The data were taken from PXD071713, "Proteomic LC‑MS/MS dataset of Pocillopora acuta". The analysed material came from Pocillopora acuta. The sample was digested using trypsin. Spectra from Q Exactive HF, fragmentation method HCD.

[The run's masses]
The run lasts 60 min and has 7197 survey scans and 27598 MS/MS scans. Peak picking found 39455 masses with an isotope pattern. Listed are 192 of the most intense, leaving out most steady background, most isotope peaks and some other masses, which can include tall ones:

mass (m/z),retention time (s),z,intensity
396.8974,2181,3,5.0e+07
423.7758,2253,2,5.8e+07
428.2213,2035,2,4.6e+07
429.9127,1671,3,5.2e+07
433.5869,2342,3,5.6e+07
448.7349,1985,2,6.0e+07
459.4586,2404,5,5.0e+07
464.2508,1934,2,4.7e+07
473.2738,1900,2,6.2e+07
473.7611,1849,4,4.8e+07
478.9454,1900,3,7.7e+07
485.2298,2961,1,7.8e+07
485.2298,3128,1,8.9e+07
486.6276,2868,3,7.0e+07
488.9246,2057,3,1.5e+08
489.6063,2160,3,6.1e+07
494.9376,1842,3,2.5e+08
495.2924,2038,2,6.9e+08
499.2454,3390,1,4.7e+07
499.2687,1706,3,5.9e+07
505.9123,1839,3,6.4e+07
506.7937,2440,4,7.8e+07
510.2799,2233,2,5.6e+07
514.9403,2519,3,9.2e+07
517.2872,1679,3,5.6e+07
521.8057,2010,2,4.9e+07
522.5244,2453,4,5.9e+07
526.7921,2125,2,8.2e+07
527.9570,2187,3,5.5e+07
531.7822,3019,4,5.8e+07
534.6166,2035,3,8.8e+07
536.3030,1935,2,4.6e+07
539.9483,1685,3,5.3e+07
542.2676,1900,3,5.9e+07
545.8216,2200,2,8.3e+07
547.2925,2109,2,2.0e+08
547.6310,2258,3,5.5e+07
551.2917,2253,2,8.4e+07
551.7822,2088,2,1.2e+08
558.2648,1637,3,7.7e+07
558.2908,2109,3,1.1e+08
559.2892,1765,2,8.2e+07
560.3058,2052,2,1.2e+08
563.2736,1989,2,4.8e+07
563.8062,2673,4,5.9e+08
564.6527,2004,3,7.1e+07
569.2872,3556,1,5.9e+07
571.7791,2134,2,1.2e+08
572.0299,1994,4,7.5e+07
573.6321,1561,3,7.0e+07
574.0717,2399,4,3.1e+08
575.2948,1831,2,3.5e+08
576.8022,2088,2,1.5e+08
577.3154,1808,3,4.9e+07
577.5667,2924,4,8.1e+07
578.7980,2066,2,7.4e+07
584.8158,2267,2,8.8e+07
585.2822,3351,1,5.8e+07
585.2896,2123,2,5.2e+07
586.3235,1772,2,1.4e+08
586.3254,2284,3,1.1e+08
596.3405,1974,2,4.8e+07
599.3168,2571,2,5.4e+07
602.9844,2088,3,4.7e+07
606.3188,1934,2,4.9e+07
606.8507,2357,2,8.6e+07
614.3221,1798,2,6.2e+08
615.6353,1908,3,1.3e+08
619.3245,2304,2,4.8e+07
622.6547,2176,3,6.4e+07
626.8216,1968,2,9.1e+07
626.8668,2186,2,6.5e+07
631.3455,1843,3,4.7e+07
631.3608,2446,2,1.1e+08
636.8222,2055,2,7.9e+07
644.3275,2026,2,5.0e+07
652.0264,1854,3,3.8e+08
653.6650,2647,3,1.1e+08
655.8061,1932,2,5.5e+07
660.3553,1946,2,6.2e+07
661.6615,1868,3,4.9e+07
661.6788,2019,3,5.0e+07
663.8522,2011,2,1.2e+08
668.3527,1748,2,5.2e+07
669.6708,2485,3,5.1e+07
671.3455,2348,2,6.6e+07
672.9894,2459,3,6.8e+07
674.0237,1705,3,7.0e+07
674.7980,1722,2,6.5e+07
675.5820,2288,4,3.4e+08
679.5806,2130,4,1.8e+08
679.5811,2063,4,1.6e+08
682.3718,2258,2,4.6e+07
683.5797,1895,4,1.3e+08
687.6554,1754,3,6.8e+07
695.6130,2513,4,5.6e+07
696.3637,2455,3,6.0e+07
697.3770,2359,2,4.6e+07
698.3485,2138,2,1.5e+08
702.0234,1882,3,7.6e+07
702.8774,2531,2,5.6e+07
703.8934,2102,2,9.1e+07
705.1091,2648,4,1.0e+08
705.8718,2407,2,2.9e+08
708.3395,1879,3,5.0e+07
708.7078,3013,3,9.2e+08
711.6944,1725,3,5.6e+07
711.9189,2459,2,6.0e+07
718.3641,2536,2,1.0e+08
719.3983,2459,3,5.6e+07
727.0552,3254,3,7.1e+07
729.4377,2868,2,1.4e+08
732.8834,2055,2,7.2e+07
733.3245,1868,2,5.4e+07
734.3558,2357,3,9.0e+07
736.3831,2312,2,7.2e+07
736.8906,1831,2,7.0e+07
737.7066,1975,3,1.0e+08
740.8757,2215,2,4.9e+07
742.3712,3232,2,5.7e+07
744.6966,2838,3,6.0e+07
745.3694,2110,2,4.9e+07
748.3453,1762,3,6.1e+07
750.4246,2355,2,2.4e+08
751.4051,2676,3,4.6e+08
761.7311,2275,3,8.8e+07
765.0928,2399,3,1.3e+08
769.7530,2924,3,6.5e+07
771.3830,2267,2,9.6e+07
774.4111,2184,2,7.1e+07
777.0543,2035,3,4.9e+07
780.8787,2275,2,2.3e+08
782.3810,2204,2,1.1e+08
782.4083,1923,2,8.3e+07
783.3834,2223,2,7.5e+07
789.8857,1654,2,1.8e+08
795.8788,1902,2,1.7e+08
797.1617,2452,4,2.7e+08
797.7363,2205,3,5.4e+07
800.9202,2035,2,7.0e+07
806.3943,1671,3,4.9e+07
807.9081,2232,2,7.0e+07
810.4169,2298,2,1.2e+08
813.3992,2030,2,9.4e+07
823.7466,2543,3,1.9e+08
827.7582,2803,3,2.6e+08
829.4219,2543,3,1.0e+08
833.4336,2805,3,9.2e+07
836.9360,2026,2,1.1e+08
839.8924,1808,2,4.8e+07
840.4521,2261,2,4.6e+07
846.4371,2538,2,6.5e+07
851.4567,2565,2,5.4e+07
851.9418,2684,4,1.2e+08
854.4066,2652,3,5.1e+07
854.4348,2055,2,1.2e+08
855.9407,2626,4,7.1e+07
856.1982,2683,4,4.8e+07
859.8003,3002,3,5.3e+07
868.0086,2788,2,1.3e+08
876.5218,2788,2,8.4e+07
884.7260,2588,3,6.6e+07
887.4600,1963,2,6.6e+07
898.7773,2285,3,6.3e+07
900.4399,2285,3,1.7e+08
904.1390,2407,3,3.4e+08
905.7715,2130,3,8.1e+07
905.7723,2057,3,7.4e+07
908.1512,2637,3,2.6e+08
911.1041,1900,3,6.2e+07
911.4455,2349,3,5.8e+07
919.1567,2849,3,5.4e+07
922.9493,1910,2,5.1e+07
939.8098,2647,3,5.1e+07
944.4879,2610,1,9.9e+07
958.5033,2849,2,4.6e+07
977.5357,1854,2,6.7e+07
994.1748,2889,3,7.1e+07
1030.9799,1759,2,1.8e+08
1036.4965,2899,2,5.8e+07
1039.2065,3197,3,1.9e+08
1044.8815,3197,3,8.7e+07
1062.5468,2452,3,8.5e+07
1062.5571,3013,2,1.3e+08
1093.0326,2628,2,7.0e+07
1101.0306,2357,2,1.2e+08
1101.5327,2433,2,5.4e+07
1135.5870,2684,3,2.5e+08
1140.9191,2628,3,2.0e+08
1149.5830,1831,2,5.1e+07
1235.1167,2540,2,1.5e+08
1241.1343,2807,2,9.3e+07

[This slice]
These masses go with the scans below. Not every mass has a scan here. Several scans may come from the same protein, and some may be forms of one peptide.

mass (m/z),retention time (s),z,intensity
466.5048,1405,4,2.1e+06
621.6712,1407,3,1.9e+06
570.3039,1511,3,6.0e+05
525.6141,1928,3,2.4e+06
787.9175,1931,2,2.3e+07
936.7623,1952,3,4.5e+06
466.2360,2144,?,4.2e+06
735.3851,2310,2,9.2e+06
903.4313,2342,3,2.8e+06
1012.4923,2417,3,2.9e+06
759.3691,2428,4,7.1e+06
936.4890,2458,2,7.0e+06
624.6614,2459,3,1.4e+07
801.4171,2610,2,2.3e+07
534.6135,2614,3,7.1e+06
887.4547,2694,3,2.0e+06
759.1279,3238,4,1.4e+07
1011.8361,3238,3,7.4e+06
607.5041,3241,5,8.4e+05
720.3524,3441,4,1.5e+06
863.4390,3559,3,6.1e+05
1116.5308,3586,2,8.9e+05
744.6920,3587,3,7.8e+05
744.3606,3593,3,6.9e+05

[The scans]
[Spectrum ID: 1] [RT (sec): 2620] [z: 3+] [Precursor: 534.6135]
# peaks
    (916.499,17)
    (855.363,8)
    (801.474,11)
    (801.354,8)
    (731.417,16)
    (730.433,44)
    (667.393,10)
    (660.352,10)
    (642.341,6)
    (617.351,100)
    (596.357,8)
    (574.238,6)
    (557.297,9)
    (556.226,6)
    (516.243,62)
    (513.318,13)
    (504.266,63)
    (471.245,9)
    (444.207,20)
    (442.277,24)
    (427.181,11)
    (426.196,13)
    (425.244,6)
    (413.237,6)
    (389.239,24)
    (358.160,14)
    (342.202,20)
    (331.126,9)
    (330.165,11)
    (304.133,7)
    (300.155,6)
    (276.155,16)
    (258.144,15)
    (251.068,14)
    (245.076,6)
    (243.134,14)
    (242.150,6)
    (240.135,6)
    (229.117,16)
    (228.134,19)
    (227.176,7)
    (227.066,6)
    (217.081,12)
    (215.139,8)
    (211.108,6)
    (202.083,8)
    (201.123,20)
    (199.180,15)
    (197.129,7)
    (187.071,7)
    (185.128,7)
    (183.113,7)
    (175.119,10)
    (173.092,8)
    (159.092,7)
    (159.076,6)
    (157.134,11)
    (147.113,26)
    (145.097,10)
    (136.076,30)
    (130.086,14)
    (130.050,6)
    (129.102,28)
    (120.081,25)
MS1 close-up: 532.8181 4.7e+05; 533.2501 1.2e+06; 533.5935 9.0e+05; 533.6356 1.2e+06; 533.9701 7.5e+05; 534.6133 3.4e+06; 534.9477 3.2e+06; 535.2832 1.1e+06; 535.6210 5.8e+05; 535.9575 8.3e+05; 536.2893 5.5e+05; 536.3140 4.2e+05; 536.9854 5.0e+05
Rank 1: LNSELEDALIDLEK (high)
Source protein: Myosin motor domain-containing protein (pdam_00004233, A0A3M6UH47, Pocillopora damicornis)
Peaks accounted for: y1-H2O = 129.102, y1-NH3 = 130.086, y1 = 147.113, int AL-CO = 157.134, int DA-CO = 159.076, int AL = 185.128, int DA = 187.071, int LI-CO = 199.180, int ID-CO = 201.123, int NS = 202.083, b2-NH3 = 211.108, int EL-CO = 215.139, int SE = 217.081, int ED-H2O = 227.066, int LI = 227.176, b2 = 228.134, int ID = 229.117, int EL = 243.134, int ED = 245.076, y2-H2O = 258.144, y2 = 276.155, int DAL = 300.155, int SEL = 330.165, int NSE = 331.126, int LID = 342.202, int LED = 358.160, y3 = 389.239, int DALI = 413.237, b4-H2O = 426.196, b4-NH3 = 427.181, b4 = 444.207, int IDLE = 471.245, y4 = 504.266, b5 = 557.297, y5 = 617.351, y6 = 730.433, b7 = 801.354, y7 = 801.474, b8-NH3 = 855.363, y8 = 916.499

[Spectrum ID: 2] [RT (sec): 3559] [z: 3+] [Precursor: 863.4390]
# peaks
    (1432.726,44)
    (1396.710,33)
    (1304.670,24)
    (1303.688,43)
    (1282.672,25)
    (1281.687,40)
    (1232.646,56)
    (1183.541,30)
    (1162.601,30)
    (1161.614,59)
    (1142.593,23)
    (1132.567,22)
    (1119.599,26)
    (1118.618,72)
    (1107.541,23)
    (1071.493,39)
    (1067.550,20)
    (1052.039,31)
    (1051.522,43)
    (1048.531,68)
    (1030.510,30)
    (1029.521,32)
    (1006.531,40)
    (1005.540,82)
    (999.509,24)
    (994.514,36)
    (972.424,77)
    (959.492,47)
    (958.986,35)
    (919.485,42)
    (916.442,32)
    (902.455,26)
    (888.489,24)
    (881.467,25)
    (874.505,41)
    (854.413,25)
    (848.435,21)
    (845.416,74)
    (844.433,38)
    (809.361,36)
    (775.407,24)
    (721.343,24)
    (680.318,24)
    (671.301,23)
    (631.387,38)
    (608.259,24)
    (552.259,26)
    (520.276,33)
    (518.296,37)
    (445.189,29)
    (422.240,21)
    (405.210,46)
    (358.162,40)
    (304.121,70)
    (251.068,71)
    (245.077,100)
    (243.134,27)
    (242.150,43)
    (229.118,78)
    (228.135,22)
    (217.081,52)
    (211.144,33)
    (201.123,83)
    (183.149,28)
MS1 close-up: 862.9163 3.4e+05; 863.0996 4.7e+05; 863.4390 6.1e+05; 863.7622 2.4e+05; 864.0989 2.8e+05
Rank 1: DELQNALEEIEAALEAEESKVTR selected as M+1 (fairly high)
Source protein: Myosin motor domain-containing protein (pdam_00004233, A0A3M6UH47, Pocillopora damicornis)
Peaks accounted for: a2 = 217.081, b2 = 245.077, b3 = 358.162, b6 = 671.301, y16²⁺ = 902.455, y8 = 919.485, y17²⁺ = 958.986, y17²⁺ 13C = 959.492, y18²⁺ = 994.514, y9-H2O = 1030.510, y9 = 1048.531, y19²⁺ = 1051.522, y10 = 1161.614, y11 = 1232.646, y12 = 1303.688, y13 = 1432.726

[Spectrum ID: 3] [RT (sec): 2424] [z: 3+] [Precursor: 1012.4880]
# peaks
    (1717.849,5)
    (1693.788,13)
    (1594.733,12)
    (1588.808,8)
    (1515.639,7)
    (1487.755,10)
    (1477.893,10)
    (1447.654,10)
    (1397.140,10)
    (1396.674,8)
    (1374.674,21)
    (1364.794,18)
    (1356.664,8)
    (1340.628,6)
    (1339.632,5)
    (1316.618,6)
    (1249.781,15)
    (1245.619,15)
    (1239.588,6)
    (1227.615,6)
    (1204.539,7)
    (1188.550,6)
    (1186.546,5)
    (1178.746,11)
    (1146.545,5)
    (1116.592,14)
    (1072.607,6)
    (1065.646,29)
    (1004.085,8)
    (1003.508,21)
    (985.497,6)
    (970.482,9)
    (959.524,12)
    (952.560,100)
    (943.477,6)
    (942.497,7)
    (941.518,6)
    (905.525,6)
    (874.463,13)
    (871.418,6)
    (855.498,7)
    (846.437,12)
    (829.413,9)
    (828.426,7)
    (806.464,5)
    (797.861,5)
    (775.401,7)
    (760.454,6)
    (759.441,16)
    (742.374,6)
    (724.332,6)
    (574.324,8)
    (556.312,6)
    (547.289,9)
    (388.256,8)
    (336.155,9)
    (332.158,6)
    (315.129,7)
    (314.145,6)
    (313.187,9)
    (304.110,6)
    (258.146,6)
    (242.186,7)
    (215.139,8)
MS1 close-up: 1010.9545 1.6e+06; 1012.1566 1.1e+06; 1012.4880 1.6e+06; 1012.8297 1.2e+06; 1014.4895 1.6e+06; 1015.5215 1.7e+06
Rank 1: LKNAEADLDSMQETIEELEDGKADLQK selected as M+2 (high)
Source protein: Myosin motor domain-containing protein (pdam_00004233, A0A3M6UH47, Pocillopora damicornis)
Peaks accounted for: b2 = 242.186, y2-NH3 = 258.146, int NAE = 315.129, y3 = 388.256, b5 = 556.312, y5 = 574.324, b7 = 742.374, y7 = 759.441, y8 = 874.463, b9 = 970.482, y9-H2O = 985.497, y9 = 1003.508, y10 = 1116.592, y20²⁺ = 1146.545, b11 = 1188.550, y11-H2O = 1227.615, y22²⁺ = 1239.588, y11 = 1245.619, b12 = 1316.618, y24²⁺ = 1339.632, y12-H2O = 1356.664, y12 = 1374.674, y13 = 1487.755, y14 = 1588.808, y15 = 1717.849

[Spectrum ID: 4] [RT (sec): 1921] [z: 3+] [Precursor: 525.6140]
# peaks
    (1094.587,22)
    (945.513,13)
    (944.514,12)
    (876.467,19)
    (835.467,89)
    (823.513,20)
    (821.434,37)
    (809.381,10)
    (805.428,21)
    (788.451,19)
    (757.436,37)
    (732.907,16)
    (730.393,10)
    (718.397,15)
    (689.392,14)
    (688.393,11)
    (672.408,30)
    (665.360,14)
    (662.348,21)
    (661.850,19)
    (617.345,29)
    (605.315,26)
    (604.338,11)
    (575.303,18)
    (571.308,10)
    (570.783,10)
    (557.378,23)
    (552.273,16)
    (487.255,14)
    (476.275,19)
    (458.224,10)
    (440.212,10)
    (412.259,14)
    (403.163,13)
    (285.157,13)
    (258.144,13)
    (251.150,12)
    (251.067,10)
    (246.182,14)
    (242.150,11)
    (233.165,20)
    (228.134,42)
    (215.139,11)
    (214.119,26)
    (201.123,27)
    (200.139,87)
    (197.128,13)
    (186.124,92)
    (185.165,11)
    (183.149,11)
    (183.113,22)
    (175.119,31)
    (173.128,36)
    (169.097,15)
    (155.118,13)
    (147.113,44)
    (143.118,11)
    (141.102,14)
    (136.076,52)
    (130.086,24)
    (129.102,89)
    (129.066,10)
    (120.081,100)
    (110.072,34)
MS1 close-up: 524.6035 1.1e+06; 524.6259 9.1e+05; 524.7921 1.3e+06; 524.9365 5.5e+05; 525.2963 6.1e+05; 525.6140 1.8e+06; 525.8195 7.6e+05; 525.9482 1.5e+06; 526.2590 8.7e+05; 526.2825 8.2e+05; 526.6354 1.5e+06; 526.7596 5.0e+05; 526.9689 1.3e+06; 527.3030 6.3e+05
Rank 1: QLESLQASLETEVK (fairly high)
Source protein: Myosin motor domain-containing protein (pdam_00004233, A0A3M6UH47, Pocillopora damicornis)
Peaks accounted for: y1-H2O = 129.102, y1-NH3 = 130.086, y1 = 147.113, b2 = 242.150, y2 = 246.182, b4-H2O = 440.212, b4 = 458.224, y4 = 476.275, b5 = 571.308, y5 = 605.315, y6 = 718.397, y7 = 805.428, y8 = 876.467

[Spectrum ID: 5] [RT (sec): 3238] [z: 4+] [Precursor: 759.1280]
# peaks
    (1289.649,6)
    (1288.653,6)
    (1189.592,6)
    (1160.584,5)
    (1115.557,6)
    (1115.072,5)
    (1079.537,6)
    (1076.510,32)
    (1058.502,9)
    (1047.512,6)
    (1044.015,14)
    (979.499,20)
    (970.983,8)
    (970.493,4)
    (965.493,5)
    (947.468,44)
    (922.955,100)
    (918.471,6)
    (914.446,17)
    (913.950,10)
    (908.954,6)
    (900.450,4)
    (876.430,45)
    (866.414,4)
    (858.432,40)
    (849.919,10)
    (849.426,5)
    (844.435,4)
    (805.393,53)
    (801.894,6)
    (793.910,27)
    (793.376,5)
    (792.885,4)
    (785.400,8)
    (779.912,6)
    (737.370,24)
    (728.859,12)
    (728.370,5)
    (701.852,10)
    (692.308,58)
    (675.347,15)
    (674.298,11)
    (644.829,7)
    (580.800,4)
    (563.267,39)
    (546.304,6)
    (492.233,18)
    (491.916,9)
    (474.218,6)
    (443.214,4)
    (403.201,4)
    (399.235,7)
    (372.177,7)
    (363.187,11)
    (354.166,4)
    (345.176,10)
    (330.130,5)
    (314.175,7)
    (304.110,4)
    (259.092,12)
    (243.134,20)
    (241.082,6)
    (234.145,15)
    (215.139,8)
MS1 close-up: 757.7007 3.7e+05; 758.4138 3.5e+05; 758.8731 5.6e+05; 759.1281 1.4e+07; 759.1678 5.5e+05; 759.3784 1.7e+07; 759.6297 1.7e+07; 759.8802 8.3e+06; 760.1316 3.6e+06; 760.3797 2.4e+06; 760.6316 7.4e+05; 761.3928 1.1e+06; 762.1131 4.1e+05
Rank 1: RLEFEKDELQNALEEIEAALEAEESK (high)
Source protein: Myosin motor domain-containing protein (pdam_00004233, A0A3M6UH47, Pocillopora damicornis)
Peaks accounted for: int LE-CO = 215.139, y2 = 234.145, int EE-H2O = 241.082, int LE = 243.134, int EE = 259.092, int EAE = 330.130, y3-H2O = 345.176, int LEE-H2O = 354.166, y3 = 363.187, int LEE = 372.177, b3 = 399.235, y7²⁺ = 403.201, int ALEE = 443.214, y4-H2O = 474.218, b12³⁺ = 491.916, y4 = 492.233, b4 = 546.304, y5 = 563.267, b9²⁺ = 580.800, b10²⁺ = 644.829, y6-H2O = 674.298, b5 = 675.347, y6 = 692.308, b11²⁺ = 701.852, b12-H2O²⁺ = 728.370, b12-NH3²⁺ = 728.859, b12²⁺ = 737.370, b13-NH3²⁺ = 785.400, b13²⁺ = 793.910, y7 = 805.393, b14-H2O²⁺ = 849.426, b14-NH3²⁺ = 849.919, b14²⁺ = 858.432, y8 = 876.430, b7-H2O = 900.450, b15-H2O²⁺ = 913.950, b15-NH3²⁺ = 914.446, b7 = 918.471, b15²⁺ = 922.955, y9 = 947.468, b16-H2O²⁺ = 970.493, b16-NH3²⁺ = 970.983, b16²⁺ = 979.499, b17²⁺ = 1044.015, b8 = 1047.512, y10 = 1076.510, b18²⁺ = 1079.537, b9 = 1160.584, y11 = 1189.592, b10 = 1288.653, b10 13C = 1289.649

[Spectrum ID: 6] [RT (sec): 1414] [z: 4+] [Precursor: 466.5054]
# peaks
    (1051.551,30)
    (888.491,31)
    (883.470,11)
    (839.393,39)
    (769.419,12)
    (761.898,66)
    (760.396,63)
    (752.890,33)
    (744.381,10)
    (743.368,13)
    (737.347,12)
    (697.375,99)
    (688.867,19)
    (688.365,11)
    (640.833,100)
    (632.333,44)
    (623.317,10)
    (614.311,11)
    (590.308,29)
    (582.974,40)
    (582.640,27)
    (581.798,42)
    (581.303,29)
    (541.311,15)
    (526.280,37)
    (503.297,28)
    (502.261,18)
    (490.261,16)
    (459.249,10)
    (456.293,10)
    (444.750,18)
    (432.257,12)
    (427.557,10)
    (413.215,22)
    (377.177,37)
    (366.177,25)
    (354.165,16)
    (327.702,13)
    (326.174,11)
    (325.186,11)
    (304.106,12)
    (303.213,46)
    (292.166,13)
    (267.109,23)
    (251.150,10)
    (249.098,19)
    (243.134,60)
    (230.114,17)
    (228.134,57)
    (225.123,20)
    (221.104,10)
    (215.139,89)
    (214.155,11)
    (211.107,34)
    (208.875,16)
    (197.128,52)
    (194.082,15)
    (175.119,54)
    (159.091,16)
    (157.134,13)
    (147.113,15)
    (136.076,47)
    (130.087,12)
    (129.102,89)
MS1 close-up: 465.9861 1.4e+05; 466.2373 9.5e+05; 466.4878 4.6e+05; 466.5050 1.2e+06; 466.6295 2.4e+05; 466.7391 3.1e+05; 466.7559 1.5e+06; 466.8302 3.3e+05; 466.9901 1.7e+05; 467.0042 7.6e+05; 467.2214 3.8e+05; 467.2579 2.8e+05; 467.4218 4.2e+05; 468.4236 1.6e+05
Rank 1: VQLELTQYKQEAEKR (high)
Source protein: Myosin motor domain-containing protein (pdam_00004233, A0A3M6UH47, Pocillopora damicornis)
Peaks accounted for: imm(Y) = 136.076, y1 = 175.119, int LT-H2O = 197.128, b2-NH3 = 211.107, int LT = 215.139, int LE-H2O = 225.123, b2 = 228.134, int TQ = 230.114, int LE = 243.134, int YK = 292.166, y2 = 303.213, y10³⁺ = 427.557, y3 = 432.257, y7²⁺ = 444.750, y4 = 503.297, y8²⁺ = 526.280, y9-H2O²⁺ = 581.303, y9-NH3²⁺ = 581.798, y9²⁺ = 590.308, y5 = 632.333, y10²⁺ = 640.833, y11-H2O²⁺ = 688.365, y11-NH3²⁺ = 688.867, y11²⁺ = 697.375, y6-NH3 = 743.368, y12-H2O²⁺ = 752.890, y6 = 760.396, y12²⁺ = 761.898, y7 = 888.491, y8 = 1051.551

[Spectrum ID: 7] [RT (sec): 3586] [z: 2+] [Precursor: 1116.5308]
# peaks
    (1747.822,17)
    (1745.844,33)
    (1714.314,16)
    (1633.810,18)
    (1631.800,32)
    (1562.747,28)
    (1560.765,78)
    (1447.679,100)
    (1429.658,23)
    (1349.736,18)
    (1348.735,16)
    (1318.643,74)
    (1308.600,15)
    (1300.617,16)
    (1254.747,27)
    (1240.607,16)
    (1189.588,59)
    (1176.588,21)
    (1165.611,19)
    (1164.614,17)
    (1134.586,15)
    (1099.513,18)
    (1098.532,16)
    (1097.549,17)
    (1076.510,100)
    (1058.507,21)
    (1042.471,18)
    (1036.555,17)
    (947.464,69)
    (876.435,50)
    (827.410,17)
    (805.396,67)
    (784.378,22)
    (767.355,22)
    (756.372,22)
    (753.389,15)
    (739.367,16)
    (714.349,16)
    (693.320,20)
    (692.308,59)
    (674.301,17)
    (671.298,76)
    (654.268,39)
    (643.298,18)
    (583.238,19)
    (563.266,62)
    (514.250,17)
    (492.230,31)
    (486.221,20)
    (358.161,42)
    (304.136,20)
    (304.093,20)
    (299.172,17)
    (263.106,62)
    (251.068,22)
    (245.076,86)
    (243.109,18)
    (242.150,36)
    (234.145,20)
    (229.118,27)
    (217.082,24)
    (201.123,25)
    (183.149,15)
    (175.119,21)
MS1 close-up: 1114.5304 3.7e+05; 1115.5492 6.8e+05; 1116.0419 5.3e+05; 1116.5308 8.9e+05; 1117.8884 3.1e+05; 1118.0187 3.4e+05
Rank 1: DELQNALEEIEAALEAEESK selected as M+1 (high)
Source protein: Myosin motor domain-containing protein (pdam_00004233, A0A3M6UH47, Pocillopora damicornis)
Peaks accounted for: a2 = 217.082, y2 = 234.145, int LQ = 242.150, int QN = 243.109, b2 = 245.076, int NAL = 299.172, b3 = 358.161, b4 = 486.221, y4 = 492.230, y5 = 563.266, b5-NH3 = 583.238, b6-NH3 = 654.268, b6 = 671.298, y6-H2O = 674.301, y6 = 692.308, b7-NH3 = 767.355, b7 = 784.378, y7 = 805.396, y8 = 876.435, y9 = 947.464, b9 = 1042.471, y19²⁺ = 1058.507, y10 = 1076.510, y11 = 1189.588, y12-H2O = 1300.617, y12 = 1318.643, y13-H2O = 1429.658, y13 = 1447.679, y14 = 1560.765, y15 = 1631.800, y16 = 1745.844

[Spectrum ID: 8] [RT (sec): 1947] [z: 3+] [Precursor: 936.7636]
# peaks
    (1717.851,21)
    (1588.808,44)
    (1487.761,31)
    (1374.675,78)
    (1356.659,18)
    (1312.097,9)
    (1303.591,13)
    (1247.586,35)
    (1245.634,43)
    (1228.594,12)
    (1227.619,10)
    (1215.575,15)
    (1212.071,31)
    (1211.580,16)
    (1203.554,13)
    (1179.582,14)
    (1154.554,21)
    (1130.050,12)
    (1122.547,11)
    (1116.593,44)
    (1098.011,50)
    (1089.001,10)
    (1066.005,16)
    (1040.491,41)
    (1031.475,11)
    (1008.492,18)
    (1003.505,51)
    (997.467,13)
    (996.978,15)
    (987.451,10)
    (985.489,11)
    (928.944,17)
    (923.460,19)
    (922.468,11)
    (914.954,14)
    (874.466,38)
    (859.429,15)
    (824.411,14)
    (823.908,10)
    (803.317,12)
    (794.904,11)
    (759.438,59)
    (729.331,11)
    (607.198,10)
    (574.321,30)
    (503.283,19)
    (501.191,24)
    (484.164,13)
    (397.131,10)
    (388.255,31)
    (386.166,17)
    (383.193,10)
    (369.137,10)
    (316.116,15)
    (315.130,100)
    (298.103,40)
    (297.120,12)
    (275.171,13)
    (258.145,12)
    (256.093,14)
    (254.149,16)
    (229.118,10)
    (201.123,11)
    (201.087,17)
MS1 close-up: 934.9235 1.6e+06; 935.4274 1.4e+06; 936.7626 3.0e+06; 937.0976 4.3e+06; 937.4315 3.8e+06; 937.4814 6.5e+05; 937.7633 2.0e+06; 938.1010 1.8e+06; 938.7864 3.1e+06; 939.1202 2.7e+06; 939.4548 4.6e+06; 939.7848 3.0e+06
Rank 1: NAEADLDSM[Oxidation]QETIEELEDGKADLQK (high)
Source protein: Myosin motor domain-containing protein (pdam_00004233, A0A3M6UH47, Pocillopora damicornis)
Peaks accounted for: int AE = 201.087, int DL-CO = 201.123, int DL = 229.118, y2-NH3 = 258.145, y2 = 275.171, b3-H2O = 297.120, b3-NH3 = 298.103, b3 = 315.130, int EAD = 316.116, b4-NH3 = 369.137, b4 = 386.166, y3 = 388.255, b5-NH3 = 484.164, b5 = 501.191, y4 = 503.283, y5 = 574.321, y7 = 759.438, y14²⁺ = 794.904, y15²⁺ = 859.429, y8 = 874.466, y16-NH3²⁺ = 914.954, y16²⁺ = 923.460, y9-H2O = 985.489, y17²⁺ = 996.978, y9 = 1003.505, y18-CH4SO²⁺ = 1008.492, y18²⁺ = 1040.491, y19-CH4SO²⁺ = 1066.005, y19-H2O²⁺ = 1089.001, y19²⁺ = 1098.011, y10 = 1116.593, y20-CH4SO²⁺ = 1122.547, y20²⁺ = 1154.554, y21-NH3²⁺ = 1203.554, y21²⁺ = 1212.071, y22-CH4SO²⁺ = 1215.575, y11-H2O = 1227.619, y11-NH3 = 1228.594, y11 = 1245.634, y22²⁺ = 1247.586, y23-NH3²⁺ = 1303.591, y23²⁺ = 1312.097, y12-H2O = 1356.659, y12 = 1374.675, y13 = 1487.761, y14 = 1588.808, y15 = 1717.851

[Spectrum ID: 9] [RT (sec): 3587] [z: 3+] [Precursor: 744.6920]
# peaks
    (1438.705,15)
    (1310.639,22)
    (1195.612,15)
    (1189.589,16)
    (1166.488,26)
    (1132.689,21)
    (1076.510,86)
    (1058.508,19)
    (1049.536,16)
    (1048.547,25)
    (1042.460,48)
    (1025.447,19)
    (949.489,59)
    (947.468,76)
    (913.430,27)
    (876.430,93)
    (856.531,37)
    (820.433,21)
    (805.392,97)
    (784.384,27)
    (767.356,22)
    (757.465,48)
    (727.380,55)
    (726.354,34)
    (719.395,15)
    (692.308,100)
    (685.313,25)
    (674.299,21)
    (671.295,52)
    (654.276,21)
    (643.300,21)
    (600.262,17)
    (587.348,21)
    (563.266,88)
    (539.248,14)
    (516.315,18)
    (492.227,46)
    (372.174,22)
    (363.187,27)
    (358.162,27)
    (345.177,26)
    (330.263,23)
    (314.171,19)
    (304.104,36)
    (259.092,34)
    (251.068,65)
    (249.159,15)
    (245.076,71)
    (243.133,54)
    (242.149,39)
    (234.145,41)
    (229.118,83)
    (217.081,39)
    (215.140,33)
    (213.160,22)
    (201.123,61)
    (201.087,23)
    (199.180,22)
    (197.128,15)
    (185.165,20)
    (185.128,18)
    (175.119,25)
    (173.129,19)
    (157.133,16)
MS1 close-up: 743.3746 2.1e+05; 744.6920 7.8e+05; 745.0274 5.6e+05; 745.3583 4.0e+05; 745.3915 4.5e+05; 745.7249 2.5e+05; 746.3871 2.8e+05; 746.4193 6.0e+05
Rank 1: DELQNALEEIEAALEAEESK selected as M+1 (high)
Source protein: Myosin motor domain-containing protein (pdam_00004233, A0A3M6UH47, Pocillopora damicornis)
Peaks accounted for: int AL-CO = 157.133, int AL = 185.128, int EA = 201.087, int EL-CO = 215.140, a2 = 217.081, y2 = 234.145, int LQ = 242.149, int EL = 243.133, b2 = 245.076, int EE = 259.092, int ALE = 314.171, y3-H2O = 345.177, b3 = 358.162, y3 = 363.187, int LEE = 372.174, y4 = 492.227, y5 = 563.266, b5 = 600.262, a6 = 643.300, b6-NH3 = 654.276, b6 = 671.295, y6-H2O = 674.299, y6 = 692.308, b7-NH3 = 767.356, b7 = 784.384, y7 = 805.392, y8 = 876.430, b8 = 913.430, y9 = 947.468, b9-NH3 = 1025.447, b9 = 1042.460, y19²⁺ = 1058.508, y10 = 1076.510, y11 = 1189.589

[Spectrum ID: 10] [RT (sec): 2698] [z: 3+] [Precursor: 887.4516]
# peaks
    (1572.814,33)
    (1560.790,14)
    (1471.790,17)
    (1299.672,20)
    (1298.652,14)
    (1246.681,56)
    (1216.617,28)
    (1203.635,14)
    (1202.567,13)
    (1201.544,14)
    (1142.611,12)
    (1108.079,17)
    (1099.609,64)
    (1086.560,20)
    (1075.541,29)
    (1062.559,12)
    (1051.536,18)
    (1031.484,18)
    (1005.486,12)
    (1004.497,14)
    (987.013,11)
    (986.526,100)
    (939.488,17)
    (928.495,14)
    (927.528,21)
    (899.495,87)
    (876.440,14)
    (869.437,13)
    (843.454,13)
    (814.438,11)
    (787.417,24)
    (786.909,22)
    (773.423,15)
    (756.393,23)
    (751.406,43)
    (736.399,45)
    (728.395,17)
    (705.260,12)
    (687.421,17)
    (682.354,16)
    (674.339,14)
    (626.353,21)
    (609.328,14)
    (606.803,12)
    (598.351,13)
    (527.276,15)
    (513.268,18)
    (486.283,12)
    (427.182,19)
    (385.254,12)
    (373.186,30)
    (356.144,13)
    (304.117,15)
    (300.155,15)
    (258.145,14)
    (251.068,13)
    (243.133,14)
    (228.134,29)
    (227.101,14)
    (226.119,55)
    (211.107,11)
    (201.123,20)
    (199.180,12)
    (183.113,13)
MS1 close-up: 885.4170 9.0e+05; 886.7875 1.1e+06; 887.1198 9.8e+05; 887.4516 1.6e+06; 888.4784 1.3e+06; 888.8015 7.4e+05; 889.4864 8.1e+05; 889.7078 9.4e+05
Rank 1: LNSELEDALIDLEKAQTNASNLEK selected as M+2 (medium); else LN[Deamidated]SELEDALIDLEKAQTNASNLEK selected as M+1 (very low)
Source protein: Myosin motor domain-containing protein (pdam_00004233, A0A3M6UH47, Pocillopora damicornis)
Fragments explained for the leading candidate: b2-NH3 = 211.107, b2 = 228.134, y2-H2O = 258.145, b4-NH3 = 427.182, y8 = 876.440, y18²⁺ = 987.013, y9 = 1004.497, y19²⁺ = 1051.536, y10 = 1075.541, y20²⁺ = 1108.079, y11 = 1203.635, y14 = 1560.790

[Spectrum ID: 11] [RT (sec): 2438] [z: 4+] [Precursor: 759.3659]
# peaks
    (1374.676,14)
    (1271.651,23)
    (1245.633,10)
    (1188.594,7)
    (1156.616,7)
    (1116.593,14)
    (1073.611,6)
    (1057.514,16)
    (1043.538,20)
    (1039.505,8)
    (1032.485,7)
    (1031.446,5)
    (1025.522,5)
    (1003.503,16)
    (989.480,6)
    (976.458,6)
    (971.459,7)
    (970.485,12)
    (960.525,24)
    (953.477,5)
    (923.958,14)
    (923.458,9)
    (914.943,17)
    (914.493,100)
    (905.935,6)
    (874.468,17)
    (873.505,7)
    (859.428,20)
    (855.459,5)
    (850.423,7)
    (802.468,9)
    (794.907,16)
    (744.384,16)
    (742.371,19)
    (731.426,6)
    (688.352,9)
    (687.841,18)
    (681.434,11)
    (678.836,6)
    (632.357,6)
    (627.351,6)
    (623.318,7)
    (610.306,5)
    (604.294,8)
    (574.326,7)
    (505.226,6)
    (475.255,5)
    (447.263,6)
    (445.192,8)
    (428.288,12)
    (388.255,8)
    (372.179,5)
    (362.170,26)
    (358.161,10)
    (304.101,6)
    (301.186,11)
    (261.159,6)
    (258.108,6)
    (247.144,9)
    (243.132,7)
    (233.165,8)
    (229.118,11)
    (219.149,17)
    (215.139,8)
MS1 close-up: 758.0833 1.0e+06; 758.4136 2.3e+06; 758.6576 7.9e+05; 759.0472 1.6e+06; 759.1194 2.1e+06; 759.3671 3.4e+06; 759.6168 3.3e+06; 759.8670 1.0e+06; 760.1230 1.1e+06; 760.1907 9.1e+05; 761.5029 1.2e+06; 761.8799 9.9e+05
Rank 1: LKNAEADLDSMQETIEELEDGKADLQK selected as M+1 (medium); else LKNAEADLDSMQ[Deamidated]ETIEELEDGKADLQK (very low)
Source protein: Myosin motor domain-containing protein (pdam_00004233, A0A3M6UH47, Pocillopora damicornis)
Fragments explained for the leading candidate: int LED = 358.161, int IEE = 372.179, y3 = 388.255, y5 = 574.326, y11²⁺ = 623.318, b6 = 627.351, y12-H2O²⁺ = 678.836, y12²⁺ = 687.841, b7 = 742.371, y13²⁺ = 744.384, y14²⁺ = 794.907, y15-H2O²⁺ = 850.423, b8 = 855.459, y15²⁺ = 859.428, y8 = 874.468, y16-NH3²⁺ = 914.943, y16²⁺ = 923.458, y16²⁺ 13C = 923.958, b9 = 970.485, y9 = 1003.503, y18²⁺ = 1032.485, b10-H2O = 1039.505, b10 = 1057.514, y10 = 1116.593, y11 = 1245.633, y12 = 1374.676

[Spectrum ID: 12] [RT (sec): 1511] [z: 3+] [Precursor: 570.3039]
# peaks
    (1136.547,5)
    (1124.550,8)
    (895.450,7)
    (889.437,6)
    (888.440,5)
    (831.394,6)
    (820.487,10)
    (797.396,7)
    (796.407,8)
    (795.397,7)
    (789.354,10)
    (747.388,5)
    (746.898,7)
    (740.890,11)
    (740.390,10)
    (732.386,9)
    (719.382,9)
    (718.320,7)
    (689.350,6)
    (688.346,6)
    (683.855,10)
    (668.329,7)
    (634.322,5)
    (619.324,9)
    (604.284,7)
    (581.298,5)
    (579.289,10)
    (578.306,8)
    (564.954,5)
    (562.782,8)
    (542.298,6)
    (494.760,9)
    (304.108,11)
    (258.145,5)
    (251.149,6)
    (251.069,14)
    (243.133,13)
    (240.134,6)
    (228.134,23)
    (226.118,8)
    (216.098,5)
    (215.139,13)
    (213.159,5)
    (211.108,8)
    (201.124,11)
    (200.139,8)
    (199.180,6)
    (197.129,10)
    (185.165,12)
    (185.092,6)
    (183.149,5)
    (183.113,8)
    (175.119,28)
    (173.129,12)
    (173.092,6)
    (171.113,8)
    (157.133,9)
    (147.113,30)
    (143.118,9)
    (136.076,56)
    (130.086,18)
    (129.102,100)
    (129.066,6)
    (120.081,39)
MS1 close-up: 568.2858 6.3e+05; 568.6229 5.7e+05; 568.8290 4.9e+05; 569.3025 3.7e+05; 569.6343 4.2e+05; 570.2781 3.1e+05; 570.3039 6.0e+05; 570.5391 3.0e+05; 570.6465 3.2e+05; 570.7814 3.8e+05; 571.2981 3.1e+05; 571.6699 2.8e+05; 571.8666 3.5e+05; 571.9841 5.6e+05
Rank 1: VQLELTQYKQEAEK selected as M+2 (high)
Source protein: Myosin motor domain-containing protein (pdam_00004233, A0A3M6UH47, Pocillopora damicornis)
Peaks accounted for: y1-H2O = 129.102, y1-NH3 = 130.086, imm(Y) = 136.076, y1 = 147.113, a2 = 200.139, b2-NH3 = 211.108, b2 = 228.134, y2-H2O = 258.145, y9²⁺ = 562.782, y5 = 604.284, y10²⁺ = 619.324, y11²⁺ = 683.855, y6 = 732.386, y12²⁺ = 740.390, y12²⁺ 13C = 740.890, y7 = 895.450, y9 = 1124.550

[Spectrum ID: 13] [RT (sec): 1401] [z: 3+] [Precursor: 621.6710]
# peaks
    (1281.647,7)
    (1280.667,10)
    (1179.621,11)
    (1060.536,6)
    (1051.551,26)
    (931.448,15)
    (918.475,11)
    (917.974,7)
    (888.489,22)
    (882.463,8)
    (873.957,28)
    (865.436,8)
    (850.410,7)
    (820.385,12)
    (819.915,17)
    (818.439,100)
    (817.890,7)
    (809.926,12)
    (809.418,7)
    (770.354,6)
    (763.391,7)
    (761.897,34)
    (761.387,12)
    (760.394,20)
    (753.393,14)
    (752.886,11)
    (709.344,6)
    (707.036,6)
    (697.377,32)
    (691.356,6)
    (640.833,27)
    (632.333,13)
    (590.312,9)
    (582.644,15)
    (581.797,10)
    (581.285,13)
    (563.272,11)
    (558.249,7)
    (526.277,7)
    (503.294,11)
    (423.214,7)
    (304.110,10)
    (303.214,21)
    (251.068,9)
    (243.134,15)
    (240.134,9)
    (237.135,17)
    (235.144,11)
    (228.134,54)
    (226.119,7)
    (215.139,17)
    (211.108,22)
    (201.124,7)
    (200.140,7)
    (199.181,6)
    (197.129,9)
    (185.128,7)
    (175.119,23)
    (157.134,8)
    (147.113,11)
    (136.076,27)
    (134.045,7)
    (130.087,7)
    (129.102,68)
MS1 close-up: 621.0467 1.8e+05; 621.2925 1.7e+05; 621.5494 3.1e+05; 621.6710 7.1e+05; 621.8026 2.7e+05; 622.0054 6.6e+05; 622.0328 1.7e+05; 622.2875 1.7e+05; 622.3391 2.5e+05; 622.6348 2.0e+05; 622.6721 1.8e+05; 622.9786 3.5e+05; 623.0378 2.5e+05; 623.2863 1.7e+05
The same neutral mass as scan 6, in a different charge state and at about the same time. Shared peaks include that scan's y6, y7, y8, y8²⁺, y9²⁺, y10²⁺, y11²⁺ and y12²⁺.
Rank 1: VQLELTQYKQEAEKR (high)
Source protein: Myosin motor domain-containing protein (pdam_00004233, A0A3M6UH47, Pocillopora damicornis)
Peaks accounted for: imm(Y) = 136.076, y1 = 175.119, int LT-H2O = 197.129, a2 = 200.140, b2-NH3 = 211.108, int LT = 215.139, b2 = 228.134, int LE = 243.134, y2 = 303.214, y4 = 503.294, y8²⁺ = 526.277, y9-NH3²⁺ = 581.797, y9²⁺ = 590.312, y5 = 632.333, y10²⁺ = 640.833, y11²⁺ = 697.377, y12-H2O²⁺ = 752.886, y12-H2O²⁺ 13C = 753.393, y6 = 760.394, y12²⁺ = 761.897, y13-NH3²⁺ = 809.926, y13²⁺ = 818.439, y14-NH3²⁺ = 873.957, y14²⁺ = 882.463, y7 = 888.489, y8 = 1051.551, y9 = 1179.621, y10 = 1280.667

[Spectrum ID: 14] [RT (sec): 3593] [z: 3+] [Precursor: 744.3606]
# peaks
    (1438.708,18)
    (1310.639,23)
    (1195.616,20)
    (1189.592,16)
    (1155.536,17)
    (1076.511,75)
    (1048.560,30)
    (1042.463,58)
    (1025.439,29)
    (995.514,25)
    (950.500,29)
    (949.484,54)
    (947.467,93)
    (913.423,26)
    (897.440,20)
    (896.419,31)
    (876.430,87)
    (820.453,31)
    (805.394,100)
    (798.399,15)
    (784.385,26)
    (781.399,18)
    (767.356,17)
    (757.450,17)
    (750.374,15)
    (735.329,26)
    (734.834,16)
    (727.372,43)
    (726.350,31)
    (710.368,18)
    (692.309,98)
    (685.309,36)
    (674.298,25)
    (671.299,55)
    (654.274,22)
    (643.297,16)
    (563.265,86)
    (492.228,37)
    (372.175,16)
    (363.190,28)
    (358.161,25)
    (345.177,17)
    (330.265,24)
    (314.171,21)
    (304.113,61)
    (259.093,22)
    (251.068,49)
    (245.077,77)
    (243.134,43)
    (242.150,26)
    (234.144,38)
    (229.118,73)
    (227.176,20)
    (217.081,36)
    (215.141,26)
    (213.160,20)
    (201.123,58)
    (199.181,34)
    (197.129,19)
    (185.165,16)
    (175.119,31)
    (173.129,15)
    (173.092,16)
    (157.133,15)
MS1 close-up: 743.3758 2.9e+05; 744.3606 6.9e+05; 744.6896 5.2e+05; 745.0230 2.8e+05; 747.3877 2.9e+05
Relative to scan 5, the neutral mass is about 802.42 Da lighter. The peaks in common include scan 5's y4, y5, y6, y7, y8, y9, y10 and y11. Shifted by that mass: that scan's b9 to 358.161 (b3 here).
Rank 1: DELQNALEEIEAALEAEESK (high)
Source protein: Myosin motor domain-containing protein (pdam_00004233, A0A3M6UH47, Pocillopora damicornis)
Peaks accounted for: y3-H2O²⁺ = 173.092, int EL-CO = 215.141, a2 = 217.081, y2 = 234.144, int LQ = 242.150, int EL = 243.134, b2 = 245.077, int EE = 259.093, int ALE = 314.171, y3-H2O = 345.177, b3 = 358.161, y3 = 363.190, int LEE = 372.175, y4 = 492.228, y5 = 563.265, b6-NH3 = 654.274, b6 = 671.299, y6-H2O = 674.298, y6 = 692.309, b7-NH3 = 767.356, b7 = 784.385, y7 = 805.394, y8 = 876.430, b8 = 913.423, y9 = 947.467, b9-NH3 = 1025.439, b9 = 1042.463, y10 = 1076.511, y11 = 1189.592

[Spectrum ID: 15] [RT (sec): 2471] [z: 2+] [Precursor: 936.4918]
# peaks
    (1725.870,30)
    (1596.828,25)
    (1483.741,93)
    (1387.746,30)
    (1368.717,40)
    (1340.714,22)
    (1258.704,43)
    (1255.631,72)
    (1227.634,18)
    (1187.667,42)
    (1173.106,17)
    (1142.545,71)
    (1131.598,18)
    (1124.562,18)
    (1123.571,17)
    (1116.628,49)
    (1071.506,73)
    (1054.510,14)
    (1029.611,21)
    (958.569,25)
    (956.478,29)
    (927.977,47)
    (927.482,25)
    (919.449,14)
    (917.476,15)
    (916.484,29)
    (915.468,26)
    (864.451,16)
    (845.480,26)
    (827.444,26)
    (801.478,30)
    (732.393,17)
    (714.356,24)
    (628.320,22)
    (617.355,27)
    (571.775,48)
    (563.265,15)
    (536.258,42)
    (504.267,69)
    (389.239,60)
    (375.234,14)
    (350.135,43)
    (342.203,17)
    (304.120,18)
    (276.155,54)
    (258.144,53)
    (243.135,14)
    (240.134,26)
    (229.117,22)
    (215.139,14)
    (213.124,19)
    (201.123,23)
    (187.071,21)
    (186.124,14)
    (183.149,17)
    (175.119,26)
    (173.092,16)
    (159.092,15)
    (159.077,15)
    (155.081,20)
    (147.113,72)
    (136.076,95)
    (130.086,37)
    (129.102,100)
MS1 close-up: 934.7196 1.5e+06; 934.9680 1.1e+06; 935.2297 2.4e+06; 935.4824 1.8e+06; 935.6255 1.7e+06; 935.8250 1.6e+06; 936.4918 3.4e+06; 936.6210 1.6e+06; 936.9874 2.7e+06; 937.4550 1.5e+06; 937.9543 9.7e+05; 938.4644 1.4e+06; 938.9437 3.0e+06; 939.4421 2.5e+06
Against scan 1, the neutral mass is about 270.15 Da heavier. The peaks in common include that scan's y1, y2, y3, y4, y5 and y7. Shifted by that mass: that scan's b4 to 714.356 (b6 here), b5 to 827.444 (b7 here), b7 to 1071.506 (b9 here).
Rank 1: NRLNSELEDALIDLEK (high)
Source protein: Myosin motor domain-containing protein (pdam_00004233, A0A3M6UH47, Pocillopora damicornis)
Peaks accounted for: y1-H2O = 129.102, y1-NH3 = 130.086, y1 = 147.113, int DA-CO = 159.077, int DA = 187.071, int ID-CO = 201.123, int EL-CO = 215.139, int ID = 229.117, int EL = 243.135, y2-H2O = 258.144, y2 = 276.155, int LID = 342.203, y3 = 389.239, y4 = 504.267, b9²⁺ = 536.258, b10-NH3²⁺ = 563.265, b10²⁺ = 571.775, y5 = 617.355, b11²⁺ = 628.320, b6 = 714.356, y7 = 801.478, b7 = 827.444, precursor-H2O²⁺ = 927.482, precursor-NH3²⁺ = 927.977, b8 = 956.478, b9 = 1071.506, b10 = 1142.545, a11 = 1227.634, b11 = 1255.631, a12 = 1340.714, b12 = 1368.717, b13 = 1483.741, b14 = 1596.828, b15 = 1725.870

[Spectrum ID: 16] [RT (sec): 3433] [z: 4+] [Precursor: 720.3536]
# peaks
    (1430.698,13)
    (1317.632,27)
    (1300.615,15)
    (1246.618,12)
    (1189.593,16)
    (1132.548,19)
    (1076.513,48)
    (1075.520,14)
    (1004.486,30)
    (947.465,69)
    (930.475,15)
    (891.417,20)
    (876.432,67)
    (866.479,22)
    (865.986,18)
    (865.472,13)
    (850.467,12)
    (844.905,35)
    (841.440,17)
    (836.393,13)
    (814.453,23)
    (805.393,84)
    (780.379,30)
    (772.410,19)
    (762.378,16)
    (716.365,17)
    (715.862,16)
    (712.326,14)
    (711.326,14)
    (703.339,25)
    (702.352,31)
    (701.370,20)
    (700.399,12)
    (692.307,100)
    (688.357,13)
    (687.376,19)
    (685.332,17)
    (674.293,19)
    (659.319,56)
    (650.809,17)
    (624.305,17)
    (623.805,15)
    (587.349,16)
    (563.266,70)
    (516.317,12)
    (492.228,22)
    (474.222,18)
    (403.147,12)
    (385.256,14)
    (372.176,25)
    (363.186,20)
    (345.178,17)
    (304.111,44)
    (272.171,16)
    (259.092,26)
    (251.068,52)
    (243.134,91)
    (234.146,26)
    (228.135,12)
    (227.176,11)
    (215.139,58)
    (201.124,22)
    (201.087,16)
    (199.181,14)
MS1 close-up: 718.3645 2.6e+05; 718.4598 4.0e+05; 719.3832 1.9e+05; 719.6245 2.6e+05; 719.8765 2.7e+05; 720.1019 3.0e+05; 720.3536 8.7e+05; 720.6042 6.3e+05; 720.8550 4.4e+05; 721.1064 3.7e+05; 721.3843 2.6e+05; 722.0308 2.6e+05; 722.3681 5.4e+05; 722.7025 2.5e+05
Rank 1: LEFEKDELQNALEEIEAALEAEESK selected as M+1 (high)
Source protein: Myosin motor domain-containing protein (pdam_00004233, A0A3M6UH47, Pocillopora damicornis)
Peaks accounted for: int EA = 201.087, a2 = 215.139, y2 = 234.146, b2 = 243.134, int EE = 259.092, y3-H2O = 345.178, y3 = 363.186, int LEE = 372.176, y4-H2O = 474.222, y4 = 492.228, y5 = 563.266, b10²⁺ = 623.805, b10²⁺ 13C = 624.305, b11-NH3²⁺ = 650.809, b11²⁺ = 659.319, y6-H2O = 674.293, y6 = 692.307, b12²⁺ = 715.862, b12²⁺ 13C = 716.365, b13²⁺ = 780.379, y7 = 805.393, b14-NH3²⁺ = 836.393, b14²⁺ = 844.905, y8 = 876.432, b7 = 891.417, y9 = 947.465, b8 = 1004.486, y10 = 1076.513, b9 = 1132.548, y11 = 1189.593, b11-NH3 = 1300.615, b11 = 1317.632, b12 = 1430.698

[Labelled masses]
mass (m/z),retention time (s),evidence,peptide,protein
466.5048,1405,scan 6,VQLELTQYKQEAEKR,Myosin motor domain-containing protein (A0A3M6UH47)
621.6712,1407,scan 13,VQLELTQYKQEAEKR,Myosin motor domain-containing protein (A0A3M6UH47)
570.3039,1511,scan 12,VQLELTQYKQEAEK selected as M+2,Myosin motor domain-containing protein (A0A3M6UH47)
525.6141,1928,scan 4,QLESLQASLETEVK,Myosin motor domain-containing protein (A0A3M6UH47)
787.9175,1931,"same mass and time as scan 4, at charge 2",QLESLQASLETEVK,Myosin motor domain-containing protein (A0A3M6UH47)
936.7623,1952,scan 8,NAEADLDSM[Oxidation]QETIEELEDGKADLQK,Myosin motor domain-containing protein (A0A3M6UH47)
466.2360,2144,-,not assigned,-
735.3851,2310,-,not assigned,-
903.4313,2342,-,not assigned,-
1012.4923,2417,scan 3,LKNAEADLDSMQETIEELEDGKADLQK selected as M+2,Myosin motor domain-containing protein (A0A3M6UH47)
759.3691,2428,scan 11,LKNAEADLDSMQETIEELEDGKADLQK selected as M+1 (uncertain),Myosin motor domain-containing protein (A0A3M6UH47)
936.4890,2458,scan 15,NRLNSELEDALIDLEK,Myosin motor domain-containing protein (A0A3M6UH47)
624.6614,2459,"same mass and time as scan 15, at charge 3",NRLNSELEDALIDLEK,Myosin motor domain-containing protein (A0A3M6UH47)
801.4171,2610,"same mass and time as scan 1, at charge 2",LNSELEDALIDLEK,Myosin motor domain-containing protein (A0A3M6UH47)
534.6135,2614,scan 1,LNSELEDALIDLEK,Myosin motor domain-containing protein (A0A3M6UH47)
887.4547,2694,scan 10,LNSELEDALIDLEKAQTNASNLEK selected as M+2 (uncertain),Myosin motor domain-containing protein (A0A3M6UH47)
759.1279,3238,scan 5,RLEFEKDELQNALEEIEAALEAEESK,Myosin motor domain-containing protein (A0A3M6UH47)
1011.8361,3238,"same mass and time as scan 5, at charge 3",RLEFEKDELQNALEEIEAALEAEESK,Myosin motor domain-containing protein (A0A3M6UH47)
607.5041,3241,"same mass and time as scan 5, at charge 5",RLEFEKDELQNALEEIEAALEAEESK,Myosin motor domain-containing protein (A0A3M6UH47)
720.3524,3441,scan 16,LEFEKDELQNALEEIEAALEAEESK selected as M+1,Myosin motor domain-containing protein (A0A3M6UH47)
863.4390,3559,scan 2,DELQNALEEIEAALEAEESKVTR selected as M+1,Myosin motor domain-containing protein (A0A3M6UH47)
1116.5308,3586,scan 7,DELQNALEEIEAALEAEESK selected as M+1,Myosin motor domain-containing protein (A0A3M6UH47)
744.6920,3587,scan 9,DELQNALEEIEAALEAEESK selected as M+1,Myosin motor domain-containing protein (A0A3M6UH47)
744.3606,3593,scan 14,DELQNALEEIEAALEAEESK,Myosin motor domain-containing protein (A0A3M6UH47)

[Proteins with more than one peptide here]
- Scans 1, 2, 3, 4, 5, 6, 7, 8, 9, 10, 11, 12, 13, 14, 15 and 16: 12 peptides of Myosin motor domain-containing protein (pdam_00004233, A0A3M6UH47, Pocillopora damicornis). These scans cover residues 1319-1345, 1405-1430, 1518-1561 and 1579-1592 of its 1980 residues.